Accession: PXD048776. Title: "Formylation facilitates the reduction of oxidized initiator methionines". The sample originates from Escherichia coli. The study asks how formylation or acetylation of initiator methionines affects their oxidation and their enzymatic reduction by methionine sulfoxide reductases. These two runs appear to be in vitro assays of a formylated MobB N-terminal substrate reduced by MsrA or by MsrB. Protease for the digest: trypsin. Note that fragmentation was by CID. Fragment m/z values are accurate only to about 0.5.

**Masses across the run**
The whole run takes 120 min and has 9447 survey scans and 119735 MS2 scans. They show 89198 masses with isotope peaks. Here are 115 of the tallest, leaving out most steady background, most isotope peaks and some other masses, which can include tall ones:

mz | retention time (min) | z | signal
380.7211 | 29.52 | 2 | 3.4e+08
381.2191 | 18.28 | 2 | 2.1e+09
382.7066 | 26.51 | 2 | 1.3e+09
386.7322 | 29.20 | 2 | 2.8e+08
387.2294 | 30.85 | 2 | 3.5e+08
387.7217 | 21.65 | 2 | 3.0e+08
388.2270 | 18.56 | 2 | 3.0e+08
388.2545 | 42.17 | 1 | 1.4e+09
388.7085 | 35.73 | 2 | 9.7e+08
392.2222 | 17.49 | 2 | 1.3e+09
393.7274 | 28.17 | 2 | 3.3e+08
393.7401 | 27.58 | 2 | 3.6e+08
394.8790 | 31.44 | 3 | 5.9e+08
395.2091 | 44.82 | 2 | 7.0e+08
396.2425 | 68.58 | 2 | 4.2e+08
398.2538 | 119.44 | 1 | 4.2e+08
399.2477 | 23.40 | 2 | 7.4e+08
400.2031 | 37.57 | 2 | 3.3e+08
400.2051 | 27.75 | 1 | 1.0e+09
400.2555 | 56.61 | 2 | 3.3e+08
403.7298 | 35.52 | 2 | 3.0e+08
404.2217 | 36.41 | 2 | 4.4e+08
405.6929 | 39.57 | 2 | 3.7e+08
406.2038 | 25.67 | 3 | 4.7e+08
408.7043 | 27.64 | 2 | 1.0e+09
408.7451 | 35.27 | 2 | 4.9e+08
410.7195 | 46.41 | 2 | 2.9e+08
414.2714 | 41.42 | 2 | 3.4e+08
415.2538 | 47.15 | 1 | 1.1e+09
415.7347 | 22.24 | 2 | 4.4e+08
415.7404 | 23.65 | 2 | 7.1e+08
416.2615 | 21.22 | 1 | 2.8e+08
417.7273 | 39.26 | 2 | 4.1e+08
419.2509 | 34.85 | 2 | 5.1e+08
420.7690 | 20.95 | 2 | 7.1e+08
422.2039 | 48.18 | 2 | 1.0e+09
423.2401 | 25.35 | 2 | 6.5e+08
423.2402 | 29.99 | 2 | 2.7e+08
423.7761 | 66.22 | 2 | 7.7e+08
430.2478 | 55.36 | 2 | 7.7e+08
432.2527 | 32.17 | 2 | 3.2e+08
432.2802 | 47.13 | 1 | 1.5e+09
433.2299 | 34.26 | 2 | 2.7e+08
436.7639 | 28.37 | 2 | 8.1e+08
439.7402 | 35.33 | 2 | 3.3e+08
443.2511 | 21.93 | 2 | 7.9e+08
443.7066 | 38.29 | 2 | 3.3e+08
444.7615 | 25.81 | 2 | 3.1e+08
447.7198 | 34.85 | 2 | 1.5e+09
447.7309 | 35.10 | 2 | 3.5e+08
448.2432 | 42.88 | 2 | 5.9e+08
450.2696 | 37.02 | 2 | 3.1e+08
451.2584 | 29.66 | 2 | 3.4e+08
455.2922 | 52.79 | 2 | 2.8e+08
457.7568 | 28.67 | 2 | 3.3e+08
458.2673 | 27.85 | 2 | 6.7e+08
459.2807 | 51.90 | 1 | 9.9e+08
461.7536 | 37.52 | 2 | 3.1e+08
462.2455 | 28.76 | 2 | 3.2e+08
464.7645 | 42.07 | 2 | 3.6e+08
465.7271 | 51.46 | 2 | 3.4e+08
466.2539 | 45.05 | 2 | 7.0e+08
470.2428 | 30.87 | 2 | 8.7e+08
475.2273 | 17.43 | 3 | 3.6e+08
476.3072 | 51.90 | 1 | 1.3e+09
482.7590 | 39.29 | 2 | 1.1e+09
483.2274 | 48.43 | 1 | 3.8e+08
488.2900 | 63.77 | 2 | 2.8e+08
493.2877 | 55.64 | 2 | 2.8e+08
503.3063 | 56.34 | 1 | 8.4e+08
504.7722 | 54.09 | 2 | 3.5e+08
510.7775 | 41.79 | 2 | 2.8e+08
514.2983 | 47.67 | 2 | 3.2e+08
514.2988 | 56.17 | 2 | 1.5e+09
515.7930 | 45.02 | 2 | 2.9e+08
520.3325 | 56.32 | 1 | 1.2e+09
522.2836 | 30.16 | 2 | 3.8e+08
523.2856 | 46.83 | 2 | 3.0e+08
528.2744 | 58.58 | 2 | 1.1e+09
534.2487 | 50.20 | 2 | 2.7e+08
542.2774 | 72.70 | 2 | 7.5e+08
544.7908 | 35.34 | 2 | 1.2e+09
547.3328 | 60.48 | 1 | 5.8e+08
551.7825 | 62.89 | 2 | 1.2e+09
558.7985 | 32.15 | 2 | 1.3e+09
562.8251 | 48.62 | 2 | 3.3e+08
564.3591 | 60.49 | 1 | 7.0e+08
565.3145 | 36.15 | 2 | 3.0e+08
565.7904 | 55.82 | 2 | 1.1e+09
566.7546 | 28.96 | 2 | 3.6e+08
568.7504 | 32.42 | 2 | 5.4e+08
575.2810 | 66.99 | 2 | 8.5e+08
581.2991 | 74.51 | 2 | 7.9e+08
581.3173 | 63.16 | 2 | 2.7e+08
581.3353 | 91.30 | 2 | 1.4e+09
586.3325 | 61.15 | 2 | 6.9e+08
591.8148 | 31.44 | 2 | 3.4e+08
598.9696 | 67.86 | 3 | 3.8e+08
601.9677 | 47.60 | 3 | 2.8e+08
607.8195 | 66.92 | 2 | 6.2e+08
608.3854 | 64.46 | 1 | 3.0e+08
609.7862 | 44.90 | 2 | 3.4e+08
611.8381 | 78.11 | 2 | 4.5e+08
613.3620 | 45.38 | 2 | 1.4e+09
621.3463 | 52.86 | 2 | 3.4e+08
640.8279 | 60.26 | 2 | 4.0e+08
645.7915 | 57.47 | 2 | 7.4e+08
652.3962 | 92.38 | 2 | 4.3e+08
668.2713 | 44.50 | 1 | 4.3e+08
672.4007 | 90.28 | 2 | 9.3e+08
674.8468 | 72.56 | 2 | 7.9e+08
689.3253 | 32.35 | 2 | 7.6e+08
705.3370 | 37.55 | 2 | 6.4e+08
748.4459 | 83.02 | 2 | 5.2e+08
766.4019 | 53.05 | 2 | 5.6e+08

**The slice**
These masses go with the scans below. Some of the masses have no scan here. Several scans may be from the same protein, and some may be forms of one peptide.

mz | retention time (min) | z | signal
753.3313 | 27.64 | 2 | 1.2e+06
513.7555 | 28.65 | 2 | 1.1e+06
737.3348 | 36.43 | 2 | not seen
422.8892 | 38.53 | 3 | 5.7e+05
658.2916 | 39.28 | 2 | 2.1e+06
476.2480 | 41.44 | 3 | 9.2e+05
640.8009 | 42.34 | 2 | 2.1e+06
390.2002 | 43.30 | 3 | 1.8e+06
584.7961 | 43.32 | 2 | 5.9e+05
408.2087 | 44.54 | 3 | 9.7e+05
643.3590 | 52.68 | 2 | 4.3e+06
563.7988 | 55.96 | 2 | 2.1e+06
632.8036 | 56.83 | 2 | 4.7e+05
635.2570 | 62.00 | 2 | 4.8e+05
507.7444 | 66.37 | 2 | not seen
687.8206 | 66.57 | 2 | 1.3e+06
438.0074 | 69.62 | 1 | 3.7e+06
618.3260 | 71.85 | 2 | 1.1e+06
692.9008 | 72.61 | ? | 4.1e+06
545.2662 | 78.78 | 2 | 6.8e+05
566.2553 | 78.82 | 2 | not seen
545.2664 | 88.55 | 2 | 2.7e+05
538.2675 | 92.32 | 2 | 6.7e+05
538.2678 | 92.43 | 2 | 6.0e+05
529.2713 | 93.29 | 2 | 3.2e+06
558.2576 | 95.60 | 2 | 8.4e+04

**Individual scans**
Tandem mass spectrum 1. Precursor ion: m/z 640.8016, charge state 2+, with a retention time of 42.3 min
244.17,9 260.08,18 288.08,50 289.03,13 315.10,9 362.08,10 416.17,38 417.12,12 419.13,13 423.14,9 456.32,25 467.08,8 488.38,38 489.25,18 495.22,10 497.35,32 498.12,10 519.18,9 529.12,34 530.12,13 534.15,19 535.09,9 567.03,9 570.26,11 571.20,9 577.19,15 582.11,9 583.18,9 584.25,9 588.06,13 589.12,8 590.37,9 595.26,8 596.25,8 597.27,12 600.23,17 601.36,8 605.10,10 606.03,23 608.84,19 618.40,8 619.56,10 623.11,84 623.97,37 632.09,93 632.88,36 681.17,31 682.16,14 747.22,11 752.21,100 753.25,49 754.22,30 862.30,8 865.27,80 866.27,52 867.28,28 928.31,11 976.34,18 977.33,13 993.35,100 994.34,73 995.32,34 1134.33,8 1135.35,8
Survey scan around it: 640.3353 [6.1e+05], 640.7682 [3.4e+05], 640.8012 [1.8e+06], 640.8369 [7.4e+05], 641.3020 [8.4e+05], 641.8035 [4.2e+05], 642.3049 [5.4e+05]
Match: TWQIAM(ox)DGSQK [99%]
Protein: D-mannonate oxidoreductase (uxuB, P39160) (or a close relative)
Peak annotations: 362.08 is y3 +SQK, 419.13 is y4 +G, 534.15 is y5 +D, 681.17 is y6 +M(ox), 752.21 is y7 +A, 865.27 is y8 +I, 993.35 is y9 +Q, 497.35 is y9^2+, 590.37 is y10^2+ +W, 288.08 is b2 +TW, 416.17 is b3 +Q, 529.12 is b4 +I, 600.23 is b5 +A, 747.22 is b6 +M(ox), 862.30 is b7 +D, 1134.33 is b10 +GSQ, 976.34 is y9-17, 582.11 is b5-18, 583.18 is b5-17, 260.08 is a2, 417.12 is b3 isotope, 530.12 is b4 isotope, 535.09 is y5 isotope, 601.36 is b5 isotope, 682.16 is y6 isotope, 753.25 is y7 isotope, 866.27 is y8 isotope, 977.33 is y9-17 isotope, 994.34 is y9 isotope

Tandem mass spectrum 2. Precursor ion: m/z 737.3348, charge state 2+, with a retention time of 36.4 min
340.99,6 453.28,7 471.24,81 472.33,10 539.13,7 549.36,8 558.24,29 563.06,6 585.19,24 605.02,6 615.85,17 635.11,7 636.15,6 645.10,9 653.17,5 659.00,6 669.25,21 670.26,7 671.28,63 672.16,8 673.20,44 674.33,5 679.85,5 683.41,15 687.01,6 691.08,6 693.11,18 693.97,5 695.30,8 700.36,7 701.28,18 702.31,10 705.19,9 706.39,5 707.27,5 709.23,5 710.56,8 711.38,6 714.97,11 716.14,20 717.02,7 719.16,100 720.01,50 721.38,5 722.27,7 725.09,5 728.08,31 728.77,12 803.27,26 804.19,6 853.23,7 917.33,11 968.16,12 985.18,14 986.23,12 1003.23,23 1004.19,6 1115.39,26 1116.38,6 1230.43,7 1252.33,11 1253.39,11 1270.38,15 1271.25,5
Match: ENDPTNSMNPGIGK [99%]
Protein: Quinone-dependent D-lactate dehydrogenase (dld, P06149)
Peak annotations: 471.24 is y5, 585.19 is y6 +N, 716.14 is y7 +M, 803.27 is y8 +S, 917.33 is y9 +N, 1115.39 is y11 +PT, 558.24 is y11^2+, 1230.43 is y12 +D, 615.85 is y12^2+, 673.20 is y13^2+ +N, 671.28 is b6, 1003.23 is b9 +SMN, 1270.38 is b12 +PGI, 340.99 is b3-18, 539.13 is b5-18, 653.17 is b6-18, 985.18 is b9-18, 1252.33 is b12-18, 1253.39 is b12-17, 728.08 is prec-18^2+, 472.33 is y5 isotope, 672.16 is b6 isotope, 717.02 is y7 isotope, 804.19 is y8 isotope, 1004.19 is b9 isotope, 1116.38 is y11 isotope, 1271.25 is b12 isotope

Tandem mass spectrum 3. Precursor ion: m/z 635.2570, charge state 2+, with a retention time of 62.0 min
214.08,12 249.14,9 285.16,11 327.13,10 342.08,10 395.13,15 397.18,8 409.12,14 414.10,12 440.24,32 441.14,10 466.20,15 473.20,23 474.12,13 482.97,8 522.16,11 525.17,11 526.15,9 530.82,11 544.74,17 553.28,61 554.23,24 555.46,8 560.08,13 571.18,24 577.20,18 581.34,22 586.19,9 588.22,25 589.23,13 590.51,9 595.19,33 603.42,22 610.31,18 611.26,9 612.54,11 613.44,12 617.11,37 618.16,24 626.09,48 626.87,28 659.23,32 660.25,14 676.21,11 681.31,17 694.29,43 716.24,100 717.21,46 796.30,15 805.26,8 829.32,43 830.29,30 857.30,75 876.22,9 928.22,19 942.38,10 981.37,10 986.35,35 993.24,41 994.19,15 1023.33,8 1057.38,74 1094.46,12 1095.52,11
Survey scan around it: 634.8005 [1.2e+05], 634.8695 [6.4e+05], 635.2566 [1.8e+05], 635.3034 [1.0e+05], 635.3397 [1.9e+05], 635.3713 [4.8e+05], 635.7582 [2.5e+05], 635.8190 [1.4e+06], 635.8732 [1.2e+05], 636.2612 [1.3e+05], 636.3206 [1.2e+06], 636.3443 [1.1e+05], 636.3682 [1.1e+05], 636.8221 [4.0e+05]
Match: LYYGHFM(ox)C(cam)Y [40%] or something else [60%]
Protein: Quinone-dependent D-lactate dehydrogenase (dld, P06149), if the peptide is right
Peak annotations: 342.08 is y2 +C(cam)Y, 993.24 is y7, 440.24 is b3 +LYY, 928.22 is b7, 249.14 is a2, 626.09 is prec-18^2+, 441.14 is b3 isotope, 994.19 is y7 isotope

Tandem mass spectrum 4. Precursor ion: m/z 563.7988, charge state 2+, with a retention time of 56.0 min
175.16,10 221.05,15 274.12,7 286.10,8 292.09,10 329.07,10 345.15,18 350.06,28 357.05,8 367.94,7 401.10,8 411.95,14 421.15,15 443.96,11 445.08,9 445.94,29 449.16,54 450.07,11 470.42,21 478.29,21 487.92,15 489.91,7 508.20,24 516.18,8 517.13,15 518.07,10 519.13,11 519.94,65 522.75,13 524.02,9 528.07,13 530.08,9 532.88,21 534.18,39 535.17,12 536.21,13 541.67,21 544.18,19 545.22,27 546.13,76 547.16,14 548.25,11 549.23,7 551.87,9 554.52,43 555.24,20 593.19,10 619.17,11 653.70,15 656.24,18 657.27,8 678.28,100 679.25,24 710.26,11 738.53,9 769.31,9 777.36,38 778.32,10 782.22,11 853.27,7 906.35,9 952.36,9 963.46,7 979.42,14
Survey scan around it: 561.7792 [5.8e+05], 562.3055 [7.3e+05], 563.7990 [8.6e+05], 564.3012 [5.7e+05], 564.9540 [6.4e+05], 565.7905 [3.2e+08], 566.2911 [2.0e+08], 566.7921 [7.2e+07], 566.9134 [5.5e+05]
Match: YGEVIGYAVR [99%]
Protein: Galactarate dehydratase (L-threo-forming) (garD, P39829)
Peak annotations: 175.16 is y1 +R, 274.12 is y2 +V, 345.15 is y3 +A, 508.20 is y4 +Y, 678.28 is y6 +IG, 777.36 is y7 +V, 906.35 is y8 +E, 963.46 is y9 +G, 221.05 is b2 +YG, 350.06 is b3 +E, 449.16 is b4 +V, 619.17 is b6 +IG, 782.22 is b7 +Y, 853.27 is b8 +A, 952.36 is b9 +V, 544.18 is b5-18, 421.15 is a4, 554.52 is prec-18^2+, 450.07 is b4 isotope, 679.25 is y6 isotope, 778.32 is y7 isotope

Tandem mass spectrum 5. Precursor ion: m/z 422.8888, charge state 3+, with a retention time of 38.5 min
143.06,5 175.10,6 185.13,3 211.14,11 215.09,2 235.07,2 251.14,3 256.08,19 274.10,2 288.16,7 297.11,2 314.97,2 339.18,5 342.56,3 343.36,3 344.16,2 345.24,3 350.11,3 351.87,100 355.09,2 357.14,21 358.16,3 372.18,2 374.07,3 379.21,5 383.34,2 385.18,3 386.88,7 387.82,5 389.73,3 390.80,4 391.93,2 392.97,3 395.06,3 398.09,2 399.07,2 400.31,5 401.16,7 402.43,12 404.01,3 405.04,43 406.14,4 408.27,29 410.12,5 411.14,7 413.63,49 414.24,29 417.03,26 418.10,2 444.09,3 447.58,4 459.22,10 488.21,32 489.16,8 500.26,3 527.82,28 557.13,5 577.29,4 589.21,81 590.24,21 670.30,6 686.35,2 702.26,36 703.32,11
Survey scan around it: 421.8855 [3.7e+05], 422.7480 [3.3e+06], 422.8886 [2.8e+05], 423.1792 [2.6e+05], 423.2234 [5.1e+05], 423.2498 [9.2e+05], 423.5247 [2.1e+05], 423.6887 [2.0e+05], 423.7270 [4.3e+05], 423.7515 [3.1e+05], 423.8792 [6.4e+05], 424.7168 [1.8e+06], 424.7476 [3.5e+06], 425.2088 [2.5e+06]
Match: IVHLGC(cam)GAFHR [90%]
Protein: D-mannonate oxidoreductase (uxuB, P39160)
Peak annotations: 175.10 is y1 +R, 459.22 is y3 +FH, 402.43 is y7^2+, 527.82 is y9^2+ +HL, 405.04 is b8^2+, 185.13 is a2, 417.03 is prec-18^3+

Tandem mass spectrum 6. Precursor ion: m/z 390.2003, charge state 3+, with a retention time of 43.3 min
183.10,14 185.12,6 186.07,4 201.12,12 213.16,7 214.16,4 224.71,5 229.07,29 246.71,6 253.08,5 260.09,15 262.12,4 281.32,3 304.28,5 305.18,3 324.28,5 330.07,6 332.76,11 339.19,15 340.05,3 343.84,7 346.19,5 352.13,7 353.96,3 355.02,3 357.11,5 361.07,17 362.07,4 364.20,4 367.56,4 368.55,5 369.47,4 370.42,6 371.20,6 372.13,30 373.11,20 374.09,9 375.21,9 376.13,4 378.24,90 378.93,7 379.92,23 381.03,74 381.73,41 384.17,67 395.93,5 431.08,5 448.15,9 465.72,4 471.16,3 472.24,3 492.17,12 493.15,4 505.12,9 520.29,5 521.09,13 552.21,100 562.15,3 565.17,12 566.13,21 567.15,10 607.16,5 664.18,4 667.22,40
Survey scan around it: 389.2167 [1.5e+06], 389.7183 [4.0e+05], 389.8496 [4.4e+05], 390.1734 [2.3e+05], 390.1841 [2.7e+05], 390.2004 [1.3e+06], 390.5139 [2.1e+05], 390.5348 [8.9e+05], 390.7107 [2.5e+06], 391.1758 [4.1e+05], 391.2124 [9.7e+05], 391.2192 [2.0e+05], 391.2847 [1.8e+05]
Match: LHLQN(deam)GGSWR [95%]
Protein: D-mannonate oxidoreductase (uxuB, P39160)
Peak annotations: 361.07 is y2 +WR, 448.15 is y3 +S, 505.12 is y4 +G, 562.15 is y5 +G, 339.19 is y6^2+ +N(deam), 364.20 is b3 +LHL, 492.17 is b4 +Q, 607.16 is b5 +N(deam), 664.18 is b6 +G, 332.76 is b6^2+, 384.17 is prec-18^3+, 362.07 is y2 isotope, 493.15 is b4 isotope

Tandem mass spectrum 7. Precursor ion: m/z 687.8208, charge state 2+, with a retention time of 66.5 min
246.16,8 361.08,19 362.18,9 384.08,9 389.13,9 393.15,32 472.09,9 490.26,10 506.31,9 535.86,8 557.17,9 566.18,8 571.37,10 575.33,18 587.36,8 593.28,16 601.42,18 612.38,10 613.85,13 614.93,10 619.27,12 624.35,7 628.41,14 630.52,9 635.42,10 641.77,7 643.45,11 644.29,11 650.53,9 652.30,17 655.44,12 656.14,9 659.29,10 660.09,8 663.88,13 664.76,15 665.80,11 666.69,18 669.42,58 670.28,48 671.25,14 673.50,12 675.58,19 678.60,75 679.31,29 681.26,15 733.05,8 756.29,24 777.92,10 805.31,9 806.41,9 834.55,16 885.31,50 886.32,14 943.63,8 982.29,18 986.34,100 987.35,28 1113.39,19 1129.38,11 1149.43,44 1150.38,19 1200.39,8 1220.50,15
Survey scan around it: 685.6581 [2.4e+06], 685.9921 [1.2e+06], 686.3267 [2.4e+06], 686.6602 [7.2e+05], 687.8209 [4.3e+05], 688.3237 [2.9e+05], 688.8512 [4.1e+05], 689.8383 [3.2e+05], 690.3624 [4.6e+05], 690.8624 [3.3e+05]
Match: GPAYTEM(diox)SLFAR [90%]
Protein: Quinone-dependent D-lactate dehydrogenase (dld, P06149)
Peak annotations: 246.16 is y2 +AR, 393.15 is y3 +F, 506.31 is y4 +L, 593.28 is y5 +S, 756.29 is y6 +M(diox), 885.31 is y7 +E, 986.34 is y8 +T, 1149.43 is y9 +Y, 1220.50 is y10 +A, 659.29 is y11^2+ +P, 389.13 is b4, 490.26 is b5 +T, 619.27 is b6 +E, 982.29 is b9 +M(diox)SL, 1129.38 is b10 +F, 1200.39 is b11 +A, 566.18 is y9-18^2+, 472.09 is b5-18, 361.08 is a4, 575.33 is y9^2+ or y5-18, 678.60 is prec-18^2+, 886.32 is y7 isotope, 987.35 is y8 isotope, 1150.38 is y9 isotope

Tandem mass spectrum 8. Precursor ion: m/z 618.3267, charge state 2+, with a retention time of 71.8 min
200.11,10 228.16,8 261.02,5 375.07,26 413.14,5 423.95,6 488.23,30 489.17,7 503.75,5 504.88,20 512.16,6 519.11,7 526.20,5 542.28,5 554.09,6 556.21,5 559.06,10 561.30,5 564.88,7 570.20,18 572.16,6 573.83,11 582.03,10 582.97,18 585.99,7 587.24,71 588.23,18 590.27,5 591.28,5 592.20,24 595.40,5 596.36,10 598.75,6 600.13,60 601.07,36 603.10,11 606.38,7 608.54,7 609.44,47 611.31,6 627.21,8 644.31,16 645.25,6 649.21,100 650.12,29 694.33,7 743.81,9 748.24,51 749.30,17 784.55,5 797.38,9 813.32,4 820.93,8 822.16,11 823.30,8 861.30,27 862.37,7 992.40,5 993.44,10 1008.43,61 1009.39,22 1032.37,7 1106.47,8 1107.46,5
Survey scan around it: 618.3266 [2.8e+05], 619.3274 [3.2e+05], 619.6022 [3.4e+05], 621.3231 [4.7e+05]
Match: NIFLVGP(ox)M(ox)GAGK [70%] or something else [30%]
Protein: Shikimate kinase 1 (aroK, P0A6D9), if the peptide is right
Peak annotations: 592.20 is y6, 649.21 is y7 +G, 748.24 is y8 +V, 861.30 is y9 +L, 1008.43 is y10 +F, 504.88 is y10^2+, 561.30 is y11^2+ +I, 228.16 is b2 +NI, 375.07 is b3 +F, 488.23 is b4 +L, 587.24 is b5 +V, 644.31 is b6 +G, 1032.37 is b10, 570.20 is b5-17, 627.21 is b6-17, 200.11 is a2, 609.44 is prec-18^2+, 489.17 is b4 isotope, 588.23 is b5 isotope, 645.25 is b6 isotope, 650.12 is y7 isotope, 749.30 is y8 isotope, 862.37 is y9 isotope, 1009.39 is y10 isotope

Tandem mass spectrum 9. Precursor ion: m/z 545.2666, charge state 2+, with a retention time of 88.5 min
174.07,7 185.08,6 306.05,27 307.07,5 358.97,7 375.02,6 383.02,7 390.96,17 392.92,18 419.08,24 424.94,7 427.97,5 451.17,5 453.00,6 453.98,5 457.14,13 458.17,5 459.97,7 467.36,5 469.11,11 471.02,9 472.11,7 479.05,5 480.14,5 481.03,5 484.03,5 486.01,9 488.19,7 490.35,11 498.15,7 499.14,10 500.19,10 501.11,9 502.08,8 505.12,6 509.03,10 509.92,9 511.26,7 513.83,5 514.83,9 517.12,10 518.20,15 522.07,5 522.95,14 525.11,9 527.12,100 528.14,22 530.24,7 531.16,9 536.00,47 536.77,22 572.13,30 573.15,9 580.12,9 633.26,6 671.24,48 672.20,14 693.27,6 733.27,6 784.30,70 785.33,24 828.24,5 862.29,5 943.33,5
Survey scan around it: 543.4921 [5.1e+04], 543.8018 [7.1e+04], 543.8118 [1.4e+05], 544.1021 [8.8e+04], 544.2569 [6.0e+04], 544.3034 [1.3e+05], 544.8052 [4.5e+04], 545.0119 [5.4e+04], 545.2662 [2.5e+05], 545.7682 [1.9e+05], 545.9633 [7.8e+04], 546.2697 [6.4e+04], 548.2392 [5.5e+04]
Match: SW(diox)LVDYFK [85%] or something else [15%]
Protein: Quinone-dependent D-lactate dehydrogenase (dld, P06149)
Peak annotations: 457.14 is y3 +YFK, 572.13 is y4 +D, 671.24 is y5 +V, 784.30 is y6 +L, 392.92 is y6^2+, 306.05 is b2 +SW(diox), 419.08 is b3 +L, 518.20 is b4 +V, 633.26 is b5 +D, 943.33 is b7 +YF, 500.19 is b4-18, 390.96 is a3, 536.00 is prec-18^2+, 458.17 is y3 isotope, 573.15 is y4 isotope, 672.20 is y5 isotope, 785.33 is y6 isotope

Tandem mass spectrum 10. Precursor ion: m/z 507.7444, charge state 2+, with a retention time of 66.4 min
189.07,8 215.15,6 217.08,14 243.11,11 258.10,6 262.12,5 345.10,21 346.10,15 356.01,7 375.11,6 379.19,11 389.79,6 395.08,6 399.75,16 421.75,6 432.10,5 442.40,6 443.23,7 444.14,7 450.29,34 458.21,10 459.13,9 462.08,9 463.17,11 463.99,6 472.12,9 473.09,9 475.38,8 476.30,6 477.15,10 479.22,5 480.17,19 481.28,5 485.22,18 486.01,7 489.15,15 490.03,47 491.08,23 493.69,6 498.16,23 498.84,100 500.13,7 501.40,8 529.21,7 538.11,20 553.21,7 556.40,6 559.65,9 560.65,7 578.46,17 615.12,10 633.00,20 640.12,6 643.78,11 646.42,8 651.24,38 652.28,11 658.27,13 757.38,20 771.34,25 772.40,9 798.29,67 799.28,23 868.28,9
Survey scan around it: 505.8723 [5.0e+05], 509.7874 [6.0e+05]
Match: DTFLM(diox)IDK [90%]
Protein: Quinone-dependent D-lactate dehydrogenase (dld, P06149)
Peak annotations: 262.12 is y2 +DK, 375.11 is y3 +I, 538.11 is y4 +M(diox), 651.24 is y5 +L, 798.29 is y6 +F, 399.75 is y6^2+, 450.29 is y7^2+ +T, 217.08 is b2 +DT, 477.15 is b4 +FL, 640.12 is b5 +M(diox), 868.28 is b7 +ID, 189.07 is a2, 498.84 is prec-18^2+, 652.28 is y5 isotope, 799.28 is y6 isotope

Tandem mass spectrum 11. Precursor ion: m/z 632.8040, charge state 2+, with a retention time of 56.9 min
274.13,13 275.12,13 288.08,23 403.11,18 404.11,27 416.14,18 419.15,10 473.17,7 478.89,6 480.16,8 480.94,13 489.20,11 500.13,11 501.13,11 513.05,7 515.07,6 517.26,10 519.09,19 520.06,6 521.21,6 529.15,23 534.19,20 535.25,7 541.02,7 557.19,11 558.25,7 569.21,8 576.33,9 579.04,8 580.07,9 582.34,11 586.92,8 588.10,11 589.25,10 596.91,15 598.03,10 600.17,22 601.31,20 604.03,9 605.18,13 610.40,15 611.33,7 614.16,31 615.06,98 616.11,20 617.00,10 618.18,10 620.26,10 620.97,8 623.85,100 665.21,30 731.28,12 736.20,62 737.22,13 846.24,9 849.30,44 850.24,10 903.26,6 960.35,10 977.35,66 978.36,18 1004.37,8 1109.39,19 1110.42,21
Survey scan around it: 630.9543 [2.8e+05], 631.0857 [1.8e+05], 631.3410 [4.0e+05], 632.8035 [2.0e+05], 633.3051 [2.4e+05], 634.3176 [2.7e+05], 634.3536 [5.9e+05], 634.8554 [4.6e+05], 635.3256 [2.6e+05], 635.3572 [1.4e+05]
Against scan 1, this peptide measures about 16.00 Da lighter. Recurring here: that scan's b2, b3, b4, b5, y4 and y5. Moved by the same mass: scan 1's b6 to 731.28, b7 to 846.24, y6 to 665.21, y7 to 736.20, y8 to 849.30.
Match: TWQIAMDGSQK [99%]
Protein: D-mannonate oxidoreductase (uxuB, P39160) (or a close relative)
Peak annotations: 275.12 is y2 +QK, 419.15 is y4 +GS, 534.19 is y5 +D, 665.21 is y6 +M, 736.20 is y7 +A, 849.30 is y8 +I, 977.35 is y9 +Q, 489.20 is y9^2+, 288.08 is b2 +TW, 416.14 is b3 +Q, 529.15 is b4 +I, 600.17 is b5 +A, 731.28 is b6 +M, 846.24 is b7 +D, 903.26 is b8 +G, 960.35 is y9-17, 501.13 is a4, 582.34 is y10^2+ or b5-18, 623.85 is prec-18^2+, 535.25 is y5 isotope, 737.22 is y7 isotope, 850.24 is y8 isotope, 978.36 is y9 isotope

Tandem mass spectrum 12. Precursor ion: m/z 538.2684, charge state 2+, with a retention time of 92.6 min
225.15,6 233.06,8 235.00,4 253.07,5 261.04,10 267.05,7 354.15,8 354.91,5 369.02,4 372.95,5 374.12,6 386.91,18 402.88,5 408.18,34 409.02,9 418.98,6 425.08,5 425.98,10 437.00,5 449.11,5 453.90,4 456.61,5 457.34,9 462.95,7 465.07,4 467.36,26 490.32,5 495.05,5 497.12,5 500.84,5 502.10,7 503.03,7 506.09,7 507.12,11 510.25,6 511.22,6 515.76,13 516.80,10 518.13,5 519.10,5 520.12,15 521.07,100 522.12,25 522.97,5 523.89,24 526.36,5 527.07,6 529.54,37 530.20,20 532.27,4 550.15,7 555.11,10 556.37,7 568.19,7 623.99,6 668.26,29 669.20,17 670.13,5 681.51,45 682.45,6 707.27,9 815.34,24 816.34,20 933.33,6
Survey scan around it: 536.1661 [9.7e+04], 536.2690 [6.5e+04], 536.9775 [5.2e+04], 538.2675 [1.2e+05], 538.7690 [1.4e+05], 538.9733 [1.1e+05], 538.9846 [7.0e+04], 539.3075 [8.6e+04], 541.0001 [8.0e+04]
Match: M(diox)PFFFNLK [90%]
Protein: Quinone-dependent D-lactate dehydrogenase (dld, P06149)
Peak annotations: 374.12 is y3 +NLK, 521.07 is y4 +F, 668.26 is y5 +F, 815.34 is y6 +F, 261.04 is b2 +M(diox)P, 555.11 is b4 +FF, 233.06 is a2, 408.18 is y6^2+ or b3, 529.54 is prec-18^2+, 530.20 is prec-17^2+, 522.12 is y4 isotope, 669.20 is y5 isotope

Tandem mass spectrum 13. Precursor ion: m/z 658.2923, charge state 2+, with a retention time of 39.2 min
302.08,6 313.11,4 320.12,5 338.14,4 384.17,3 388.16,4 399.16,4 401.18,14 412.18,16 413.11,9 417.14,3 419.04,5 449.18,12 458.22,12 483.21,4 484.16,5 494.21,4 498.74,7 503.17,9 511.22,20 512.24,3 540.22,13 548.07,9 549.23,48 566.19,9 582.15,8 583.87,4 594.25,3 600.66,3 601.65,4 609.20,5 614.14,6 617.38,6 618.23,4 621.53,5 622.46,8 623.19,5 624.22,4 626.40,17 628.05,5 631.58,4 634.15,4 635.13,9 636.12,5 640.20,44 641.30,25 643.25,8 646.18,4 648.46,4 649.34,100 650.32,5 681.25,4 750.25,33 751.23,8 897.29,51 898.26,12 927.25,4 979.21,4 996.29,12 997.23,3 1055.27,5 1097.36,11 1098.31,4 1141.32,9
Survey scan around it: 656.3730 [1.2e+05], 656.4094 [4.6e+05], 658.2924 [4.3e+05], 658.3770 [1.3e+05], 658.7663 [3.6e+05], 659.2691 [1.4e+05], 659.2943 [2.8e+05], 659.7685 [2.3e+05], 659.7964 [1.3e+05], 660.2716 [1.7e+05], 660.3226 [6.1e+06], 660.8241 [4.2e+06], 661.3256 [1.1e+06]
Match: AFTVM(ox)SC(cam)DNVR [99%]
Protein: D-mannonate oxidoreductase (uxuB, P39160)
Peak annotations: 388.16 is y3 +NVR, 503.17 is y4 +D, 750.25 is y6 +SC(cam), 897.29 is y7 +M(ox), 449.18 is y7^2+, 996.29 is y8 +V, 498.74 is y8^2+, 1097.36 is y9 +T, 549.23 is y9^2+, 320.12 is b3 +AFT, 566.19 is b5 +VM(ox), 1141.32 is b10, 646.18 is y5-17, 540.22 is y9-18^2+, 302.08 is b3-18, 401.18 is b4-18, 635.13 is b6-18, 649.34 is prec-18^2+, 751.23 is y6 isotope, 898.26 is y7 isotope, 997.23 is y8 isotope, 1098.31 is y9 isotope

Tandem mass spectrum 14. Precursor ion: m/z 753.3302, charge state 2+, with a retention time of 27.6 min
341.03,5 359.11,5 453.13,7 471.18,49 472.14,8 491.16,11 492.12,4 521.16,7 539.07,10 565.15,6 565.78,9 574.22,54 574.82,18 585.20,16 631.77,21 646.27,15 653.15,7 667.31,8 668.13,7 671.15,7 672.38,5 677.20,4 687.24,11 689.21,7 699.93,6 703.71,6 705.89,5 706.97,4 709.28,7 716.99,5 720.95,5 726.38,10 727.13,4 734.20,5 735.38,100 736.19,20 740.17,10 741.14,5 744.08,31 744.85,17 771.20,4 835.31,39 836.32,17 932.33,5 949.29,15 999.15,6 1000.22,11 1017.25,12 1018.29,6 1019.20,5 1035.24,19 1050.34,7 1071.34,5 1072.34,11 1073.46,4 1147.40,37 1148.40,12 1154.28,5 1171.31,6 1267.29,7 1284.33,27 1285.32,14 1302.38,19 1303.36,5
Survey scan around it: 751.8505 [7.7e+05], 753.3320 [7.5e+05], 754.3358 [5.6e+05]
Against scan 2, the neutral mass is about 31.99 Da heavier. Shared peaks include that scan's b6, y5 and y6. Moved by the same mass: scan 2's b9 to 1035.24, b12 to 1302.38, y8 to 835.31, y9 to 949.29, y11 to 1147.40.
Match: ENDPTNSM(diox)NPGIGK [90%]
Protein: Quinone-dependent D-lactate dehydrogenase (dld, P06149)
Peak annotations: 471.18 is y5, 585.20 is y6 +N, 835.31 is y8 +SM(diox), 949.29 is y9 +N, 1050.34 is y10 +T, 1147.40 is y11 +P, 574.22 is y11^2+, 631.77 is y12^2+ +D, 359.11 is b3 +END, 671.15 is b6 +PTN, 1035.24 is b9 +SM(diox)N, 1302.38 is b12 +PGI, 453.13 is y5-18, 932.33 is y9-17, 341.03 is b3-18, 539.07 is b5-18, 653.15 is b6-18, 740.17 is b7-18, 1017.25 is b9-18, 1171.31 is b11-18, 1284.33 is b12-18, 744.08 is prec-18^2+, 472.14 is y5 isotope, 836.32 is y8 isotope, 1148.40 is y11 isotope, 1285.32 is b12-18 isotope, 1303.36 is b12 isotope

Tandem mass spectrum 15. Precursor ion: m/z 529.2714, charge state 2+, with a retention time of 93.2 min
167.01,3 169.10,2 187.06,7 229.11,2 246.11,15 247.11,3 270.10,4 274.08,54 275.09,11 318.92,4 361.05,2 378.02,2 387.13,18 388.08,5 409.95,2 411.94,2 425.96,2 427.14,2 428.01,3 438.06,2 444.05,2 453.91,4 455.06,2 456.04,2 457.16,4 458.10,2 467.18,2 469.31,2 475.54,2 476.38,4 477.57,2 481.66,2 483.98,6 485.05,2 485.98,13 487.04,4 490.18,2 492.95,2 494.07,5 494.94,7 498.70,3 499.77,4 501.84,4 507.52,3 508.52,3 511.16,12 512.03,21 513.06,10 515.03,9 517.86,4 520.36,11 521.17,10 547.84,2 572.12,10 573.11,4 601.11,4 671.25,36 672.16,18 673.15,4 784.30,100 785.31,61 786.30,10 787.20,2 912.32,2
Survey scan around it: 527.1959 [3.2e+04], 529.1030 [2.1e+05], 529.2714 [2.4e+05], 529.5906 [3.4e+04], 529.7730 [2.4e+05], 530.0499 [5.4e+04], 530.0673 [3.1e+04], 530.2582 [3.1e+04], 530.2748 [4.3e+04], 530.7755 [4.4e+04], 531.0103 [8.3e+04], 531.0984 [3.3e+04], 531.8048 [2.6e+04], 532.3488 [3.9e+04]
Against scan 9, this peptide measures about 31.99 Da lighter. Recurring here: scan 9's y3, y4, y5 and y6. Shifted by that mass: scan 9's b2 to 274.08, b3 to 387.13, b5 to 601.11.
Match: SWLVDYFK [95%]
Protein: Quinone-dependent D-lactate dehydrogenase (dld, P06149)
Peak annotations: 457.16 is y3 +YFK, 572.12 is y4 +D, 671.25 is y5 +V, 784.30 is y6 +L, 274.08 is b2 +SW, 387.13 is b3 +L, 601.11 is b5 +VD, 246.11 is a2, 485.98 is y7^2+ or b4, 520.36 is prec-18^2+, 388.08 is b3 isotope, 573.11 is y4 isotope, 672.16 is y5 isotope, 785.31 is y6 isotope

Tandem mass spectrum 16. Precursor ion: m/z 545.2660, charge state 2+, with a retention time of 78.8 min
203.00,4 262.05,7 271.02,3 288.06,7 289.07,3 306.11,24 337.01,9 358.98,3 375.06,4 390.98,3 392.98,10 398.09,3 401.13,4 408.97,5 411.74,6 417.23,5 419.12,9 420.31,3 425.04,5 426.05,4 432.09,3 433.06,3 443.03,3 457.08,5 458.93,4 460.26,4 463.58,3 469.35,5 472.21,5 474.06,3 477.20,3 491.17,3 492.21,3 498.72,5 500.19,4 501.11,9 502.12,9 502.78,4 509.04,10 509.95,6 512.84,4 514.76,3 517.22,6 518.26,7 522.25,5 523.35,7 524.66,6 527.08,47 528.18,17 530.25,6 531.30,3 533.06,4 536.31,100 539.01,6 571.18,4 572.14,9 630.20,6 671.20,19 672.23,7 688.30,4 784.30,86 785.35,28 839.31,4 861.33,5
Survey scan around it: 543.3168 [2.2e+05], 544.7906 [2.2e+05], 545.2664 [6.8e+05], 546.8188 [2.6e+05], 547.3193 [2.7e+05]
Same precursor as scan 9, but 10 min earlier. The peaks in common include scan 9's b2, b3, b4, y3, y4, y5, y6 and y6^2+.
Match: SW(diox)LVDYFK [90%]
Protein: Quinone-dependent D-lactate dehydrogenase (dld, P06149)
Peak annotations: 457.08 is y3 +YFK, 572.14 is y4 +D, 671.20 is y5 +V, 784.30 is y6 +L, 392.98 is y6^2+, 502.12 is y7^2+ +W(diox), 306.11 is b2 +SW(diox), 419.12 is b3 +L, 518.26 is b4 +V, 288.06 is b2-18, 401.13 is b3-18, 500.19 is b4-18, 536.31 is prec-18^2+, 420.31 is b3 isotope, 672.23 is y5 isotope, 785.35 is y6 isotope

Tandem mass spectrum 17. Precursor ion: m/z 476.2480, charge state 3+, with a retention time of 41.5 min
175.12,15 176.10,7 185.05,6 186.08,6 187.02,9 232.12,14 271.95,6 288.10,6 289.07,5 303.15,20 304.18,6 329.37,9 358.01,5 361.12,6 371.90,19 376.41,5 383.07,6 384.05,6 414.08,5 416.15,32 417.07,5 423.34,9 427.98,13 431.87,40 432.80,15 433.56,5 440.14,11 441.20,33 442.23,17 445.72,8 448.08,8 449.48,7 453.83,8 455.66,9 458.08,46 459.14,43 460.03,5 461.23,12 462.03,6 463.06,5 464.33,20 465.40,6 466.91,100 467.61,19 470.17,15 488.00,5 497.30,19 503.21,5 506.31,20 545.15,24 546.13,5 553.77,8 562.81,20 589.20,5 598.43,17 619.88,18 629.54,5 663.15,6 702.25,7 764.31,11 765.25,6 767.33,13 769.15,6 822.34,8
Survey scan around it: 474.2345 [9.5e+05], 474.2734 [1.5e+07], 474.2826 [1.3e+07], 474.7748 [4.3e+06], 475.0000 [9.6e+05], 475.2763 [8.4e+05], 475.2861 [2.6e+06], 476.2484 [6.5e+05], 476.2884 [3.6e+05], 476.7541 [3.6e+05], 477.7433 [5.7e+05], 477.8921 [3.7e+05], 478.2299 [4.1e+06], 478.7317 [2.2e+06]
Match: TSVDHGTALELAGR [99%]
Protein: 4-hydroxythreonine-4-phosphate dehydrogenase (pdxA, P58713)
Peak annotations: 175.12 is y1 +R, 232.12 is y2 +G, 303.15 is y3 +A, 416.15 is y4 +L, 545.15 is y5 +E, 619.88 is y12^2+, 288.10 is b3 +TSV, 506.31 is b10^2+, 562.81 is b11^2+ +L, 598.43 is b12^2+ +A, 497.30 is b10-18^2+, 417.07 is y4 isotope, 546.13 is y5 isotope

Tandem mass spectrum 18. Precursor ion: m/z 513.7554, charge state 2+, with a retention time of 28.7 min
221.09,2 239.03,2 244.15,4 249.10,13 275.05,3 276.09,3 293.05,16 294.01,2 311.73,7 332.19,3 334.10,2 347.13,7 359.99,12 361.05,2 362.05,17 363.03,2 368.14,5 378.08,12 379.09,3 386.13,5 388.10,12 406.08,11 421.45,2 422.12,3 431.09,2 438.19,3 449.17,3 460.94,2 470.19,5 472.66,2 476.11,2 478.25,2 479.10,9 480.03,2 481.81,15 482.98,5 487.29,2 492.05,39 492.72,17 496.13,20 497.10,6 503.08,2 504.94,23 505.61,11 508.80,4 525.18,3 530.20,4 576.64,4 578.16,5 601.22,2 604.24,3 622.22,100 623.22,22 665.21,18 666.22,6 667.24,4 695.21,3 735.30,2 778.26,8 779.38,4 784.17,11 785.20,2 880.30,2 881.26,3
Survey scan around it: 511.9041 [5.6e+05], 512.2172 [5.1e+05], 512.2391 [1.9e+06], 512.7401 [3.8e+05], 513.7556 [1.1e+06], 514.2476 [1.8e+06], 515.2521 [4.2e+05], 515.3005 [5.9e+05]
Match: (pyro)-QHLSVM(ox)GQK [99%]
Protein: Protein YcgL (ycgL, P0AB45)
Peak annotations: 275.05 is y2 +QK, 332.19 is y3 +G, 479.10 is y4 +M(ox), 578.16 is y5 +V, 665.21 is y6 +S, 778.26 is y7 +L, 249.10 is b2 +(pyro)-QH, 362.05 is b3 +L, 695.21 is b6 +SVM(ox), 880.30 is b8 +GQ, 431.09 is b4-18, 530.20 is b5-18, 735.30 is b7-17, 221.09 is a2, 334.10 is a3, 504.94 is prec-18^2+, 505.61 is prec-17^2+, 363.03 is b3 isotope, 480.03 is y4 isotope, 666.22 is y6 isotope, 779.38 is y7 isotope

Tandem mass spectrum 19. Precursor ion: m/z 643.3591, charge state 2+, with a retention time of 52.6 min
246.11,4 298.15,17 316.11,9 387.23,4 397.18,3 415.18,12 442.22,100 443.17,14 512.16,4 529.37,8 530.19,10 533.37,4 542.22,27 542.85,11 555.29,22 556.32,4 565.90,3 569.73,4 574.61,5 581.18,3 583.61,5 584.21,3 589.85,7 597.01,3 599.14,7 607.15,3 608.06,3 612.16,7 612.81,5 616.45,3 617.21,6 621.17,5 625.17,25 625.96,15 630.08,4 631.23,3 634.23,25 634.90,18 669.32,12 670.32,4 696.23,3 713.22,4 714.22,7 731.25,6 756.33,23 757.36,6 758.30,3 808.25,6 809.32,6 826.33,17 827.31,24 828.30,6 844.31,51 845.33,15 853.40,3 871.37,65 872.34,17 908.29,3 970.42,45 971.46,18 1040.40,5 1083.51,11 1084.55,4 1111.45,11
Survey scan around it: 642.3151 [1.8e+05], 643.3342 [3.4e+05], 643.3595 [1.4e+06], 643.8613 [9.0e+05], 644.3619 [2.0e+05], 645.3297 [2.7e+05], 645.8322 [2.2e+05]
Match: TTIVDSNLPVAR [99%]
Protein: D-mannonate oxidoreductase (uxuB, P39160)
Peak annotations: 246.11 is y2 +AR, 442.22 is y4 +PV, 555.29 is y5 +L, 669.32 is y6 +N, 756.33 is y7 +S, 871.37 is y8 +D, 970.42 is y9 +V, 1083.51 is y10 +I, 542.22 is y10^2+, 316.11 is b3 +TTI, 415.18 is b4 +V, 530.19 is b5 +D, 617.21 is b6 +S, 731.25 is b7 +N, 844.31 is b8 +L, 1040.40 is b10 +PV, 1111.45 is b11 +A, 853.40 is y8-18, 298.15 is b3-18, 397.18 is b4-18, 512.16 is b5-18, 599.14 is b6-18, 713.22 is b7-18, 714.22 is b7-17, 826.33 is b8-18, 827.31 is b8-17, 387.23 is a4, 634.23 is prec-18^2+, 443.17 is y4 isotope, 556.32 is y5 isotope, 670.32 is y6 isotope, 757.36 is y7 isotope, 828.30 is b8-17 isotope, 845.33 is b8 isotope, 872.34 is y8 isotope, 971.46 is y9 isotope, 1084.55 is y10 isotope

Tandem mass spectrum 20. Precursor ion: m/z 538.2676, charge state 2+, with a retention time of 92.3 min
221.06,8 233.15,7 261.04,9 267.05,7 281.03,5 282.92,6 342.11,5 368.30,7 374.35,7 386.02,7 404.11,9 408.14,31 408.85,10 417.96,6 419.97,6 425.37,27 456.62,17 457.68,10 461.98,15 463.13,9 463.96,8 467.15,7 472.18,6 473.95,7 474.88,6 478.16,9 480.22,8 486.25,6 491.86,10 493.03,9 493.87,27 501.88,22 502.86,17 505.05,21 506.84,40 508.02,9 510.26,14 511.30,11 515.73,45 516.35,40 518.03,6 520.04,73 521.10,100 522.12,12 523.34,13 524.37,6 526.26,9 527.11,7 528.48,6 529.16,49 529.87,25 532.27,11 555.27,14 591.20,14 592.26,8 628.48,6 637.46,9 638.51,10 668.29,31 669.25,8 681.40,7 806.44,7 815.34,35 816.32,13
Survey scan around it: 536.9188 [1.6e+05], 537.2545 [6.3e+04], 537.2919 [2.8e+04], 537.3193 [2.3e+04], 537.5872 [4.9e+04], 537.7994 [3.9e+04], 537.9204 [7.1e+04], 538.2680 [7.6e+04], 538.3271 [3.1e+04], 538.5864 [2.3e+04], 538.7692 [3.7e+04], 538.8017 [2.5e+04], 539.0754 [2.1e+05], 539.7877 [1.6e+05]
Same precursor as scan 12 and at about the same time. Shared peaks include scan 12's b2, b4, y3, y4, y5 and y6.
Match: M(diox)PFFFNLK [90%]
Protein: Quinone-dependent D-lactate dehydrogenase (dld, P06149)
Peak annotations: 374.35 is y3 +NLK, 521.10 is y4 +F, 668.29 is y5 +F, 815.34 is y6 +F, 261.04 is b2 +M(diox)P, 408.14 is b3 +F, 555.27 is b4 +F, 233.15 is a2, 529.16 is prec-18^2+, 522.12 is y4 isotope, 669.25 is y5 isotope

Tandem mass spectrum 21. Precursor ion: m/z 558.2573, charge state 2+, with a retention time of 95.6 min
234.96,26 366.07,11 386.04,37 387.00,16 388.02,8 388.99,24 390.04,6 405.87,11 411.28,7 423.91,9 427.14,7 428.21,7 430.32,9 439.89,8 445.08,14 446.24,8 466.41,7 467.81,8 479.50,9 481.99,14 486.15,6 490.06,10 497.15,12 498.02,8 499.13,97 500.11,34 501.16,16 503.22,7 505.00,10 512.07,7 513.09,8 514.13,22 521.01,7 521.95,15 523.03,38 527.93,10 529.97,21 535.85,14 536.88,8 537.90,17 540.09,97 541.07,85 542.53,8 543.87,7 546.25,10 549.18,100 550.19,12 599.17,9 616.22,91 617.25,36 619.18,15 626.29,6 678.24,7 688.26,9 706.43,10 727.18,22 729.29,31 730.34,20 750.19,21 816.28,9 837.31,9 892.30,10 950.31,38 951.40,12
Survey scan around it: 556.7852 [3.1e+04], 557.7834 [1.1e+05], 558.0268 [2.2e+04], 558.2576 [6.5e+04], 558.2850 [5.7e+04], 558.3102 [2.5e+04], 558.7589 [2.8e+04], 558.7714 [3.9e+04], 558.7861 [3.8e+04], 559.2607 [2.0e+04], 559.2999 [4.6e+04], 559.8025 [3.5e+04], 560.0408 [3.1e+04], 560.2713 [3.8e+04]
Relative to scan 7, the neutral mass is about 259.13 Da lighter. The peaks in common include that scan's b4, b5 and b6. Moved by the same mass: scan 7's y6 to 497.15 (y4 here), y7 to 626.29 (y5 here), y8 to 727.18 (y6 here).
Match: GPAYTEMSLF [99%]
Protein: Quinone-dependent D-lactate dehydrogenase (dld, P06149)
Peak annotations: 366.07 is y3 +SLF, 497.15 is y4 +M, 626.29 is y5 +E, 727.18 is y6 +T, 388.99 is b4, 490.06 is b5 +T, 619.18 is b6 +E, 750.19 is b7 +M, 837.31 is b8 +S, 950.31 is b9 +L, 549.18 is prec-18^2+, 390.04 is b4 isotope, 951.40 is b9 isotope

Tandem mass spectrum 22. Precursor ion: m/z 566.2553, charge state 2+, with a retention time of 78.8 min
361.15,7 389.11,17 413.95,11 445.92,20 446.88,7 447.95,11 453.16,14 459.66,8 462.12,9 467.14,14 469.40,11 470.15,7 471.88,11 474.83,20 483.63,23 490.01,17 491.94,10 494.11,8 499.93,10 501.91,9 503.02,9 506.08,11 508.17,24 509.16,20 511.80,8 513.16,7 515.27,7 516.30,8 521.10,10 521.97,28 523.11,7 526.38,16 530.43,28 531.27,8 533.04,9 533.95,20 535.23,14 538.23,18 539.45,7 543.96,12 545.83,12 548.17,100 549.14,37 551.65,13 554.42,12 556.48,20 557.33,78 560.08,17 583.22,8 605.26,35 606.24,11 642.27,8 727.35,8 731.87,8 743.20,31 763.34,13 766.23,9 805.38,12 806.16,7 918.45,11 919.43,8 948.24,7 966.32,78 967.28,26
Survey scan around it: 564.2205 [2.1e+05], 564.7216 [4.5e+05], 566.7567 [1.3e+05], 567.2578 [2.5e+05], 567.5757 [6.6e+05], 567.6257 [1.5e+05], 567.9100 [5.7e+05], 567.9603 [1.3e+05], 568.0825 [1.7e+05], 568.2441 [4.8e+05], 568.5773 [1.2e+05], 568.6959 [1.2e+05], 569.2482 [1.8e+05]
Against scan 21, the neutral mass is about 16.00 Da heavier. The peaks in common include that scan's b4 and b5. Moved by the same mass: scan 21's b7 to 766.23, b9 to 966.32, y4 to 513.16, y5 to 642.27, y6 to 743.20.
Match: GPAYTEM(ox)SLF [99%]
Protein: Quinone-dependent D-lactate dehydrogenase (dld, P06149)
Peak annotations: 513.16 is y4, 642.27 is y5 +E, 743.20 is y6 +T, 389.11 is b4, 490.01 is b5 +T, 766.23 is b7 +EM(ox), 966.32 is b9 +SL, 948.24 is b9-18, 361.15 is a4, 557.33 is prec-18^2+, 967.28 is b9 isotope

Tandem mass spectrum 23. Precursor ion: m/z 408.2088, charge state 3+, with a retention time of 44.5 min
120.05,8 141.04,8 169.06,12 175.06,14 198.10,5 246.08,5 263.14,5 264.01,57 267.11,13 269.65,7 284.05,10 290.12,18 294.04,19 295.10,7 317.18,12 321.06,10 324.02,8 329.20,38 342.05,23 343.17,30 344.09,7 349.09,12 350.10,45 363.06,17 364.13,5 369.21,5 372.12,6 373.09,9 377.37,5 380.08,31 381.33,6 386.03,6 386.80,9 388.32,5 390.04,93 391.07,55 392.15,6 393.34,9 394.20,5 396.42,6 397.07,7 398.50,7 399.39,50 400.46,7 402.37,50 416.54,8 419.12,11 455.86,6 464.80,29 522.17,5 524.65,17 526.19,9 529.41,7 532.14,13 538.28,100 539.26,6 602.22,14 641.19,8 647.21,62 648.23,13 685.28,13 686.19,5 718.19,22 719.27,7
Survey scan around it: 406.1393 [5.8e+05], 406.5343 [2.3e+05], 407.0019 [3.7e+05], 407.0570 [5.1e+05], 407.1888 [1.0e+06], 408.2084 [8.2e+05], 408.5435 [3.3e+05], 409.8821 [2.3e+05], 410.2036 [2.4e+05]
Match: FFRPHFTDR [99%]
Protein: Quinone-dependent D-lactate dehydrogenase (dld, P06149)
Peak annotations: 175.06 is y1 +R, 290.12 is y2 +D, 269.65 is y4^2+ +FT, 386.80 is y6^2+ +PH, 464.80 is y7^2+ +R, 685.28 is b5, 343.17 is b5^2+, 416.54 is b6^2+ +F, 524.65 is b8^2+ +TD, 350.10 is b8^3+, 373.09 is y3-18, 267.11 is a2, 538.28 is y8^2+ or y4, 402.37 is prec-18^3+, 686.19 is b5 isotope

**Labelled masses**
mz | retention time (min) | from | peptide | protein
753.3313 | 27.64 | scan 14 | ENDPTNSM(diox)NPGIGK | dld
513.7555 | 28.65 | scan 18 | (pyro)-QHLSVM(ox)GQK | ycgL
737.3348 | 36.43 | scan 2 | ENDPTNSMNPGIGK | dld
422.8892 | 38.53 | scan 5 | IVHLGC(cam)GAFHR | uxuB
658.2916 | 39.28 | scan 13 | AFTVM(ox)SC(cam)DNVR | uxuB
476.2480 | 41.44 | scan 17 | TSVDHGTALELAGR | pdxA
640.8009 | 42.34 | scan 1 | TWQIAM(ox)DGSQK | uxuB (or a close relative)
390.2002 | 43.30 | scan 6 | LHLQN(deam)GGSWR | uxuB
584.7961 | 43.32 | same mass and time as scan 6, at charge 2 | LHLQN(deam)GGSWR | uxuB
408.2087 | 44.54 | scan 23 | FFRPHFTDR | dld
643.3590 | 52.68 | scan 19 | TTIVDSNLPVAR | uxuB
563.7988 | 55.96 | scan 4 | YGEVIGYAVR | garD
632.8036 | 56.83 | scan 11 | TWQIAMDGSQK | uxuB (or a close relative)
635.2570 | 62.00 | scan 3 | LYYGHFM(ox)C(cam)Y (only a guess) | dld, if the peptide is right
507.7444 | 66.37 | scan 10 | DTFLM(diox)IDK | dld
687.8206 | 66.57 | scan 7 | GPAYTEM(diox)SLFAR | dld
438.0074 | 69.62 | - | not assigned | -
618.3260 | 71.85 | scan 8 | NIFLVGP(ox)M(ox)GAGK (uncertain) | aroK, if the peptide is right
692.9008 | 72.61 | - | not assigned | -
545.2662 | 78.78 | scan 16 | SW(diox)LVDYFK | dld
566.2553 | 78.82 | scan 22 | GPAYTEM(ox)SLF | dld
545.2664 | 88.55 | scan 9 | SW(diox)LVDYFK | dld
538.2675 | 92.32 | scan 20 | M(diox)PFFFNLK | dld
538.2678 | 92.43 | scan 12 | M(diox)PFFFNLK | dld
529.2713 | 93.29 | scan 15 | SWLVDYFK | dld
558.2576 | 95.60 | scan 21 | GPAYTEMSLF | dld

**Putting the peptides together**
- Scans 1, 5, 6, 11, 13 and 19: 5 peptides of D-mannonate oxidoreductase (uxuB, P39160). These scans cover residues 2-13, 25-35, 179-189, 367-377 and 388-397 of its 486 residues. 1 of the peptides could also come from a close relative.
- Scans 2, 7, 9, 10, 12, 14, 15, 16, 20, 21, 22 and 23: 7 peptides of Quinone-dependent D-lactate dehydrogenase (dld, P06149). These scans cover residues 167-178, 324-331, 337-344, 356-364, 406-413 and 547-560 of its 571 residues. Scan 3 may belong here too.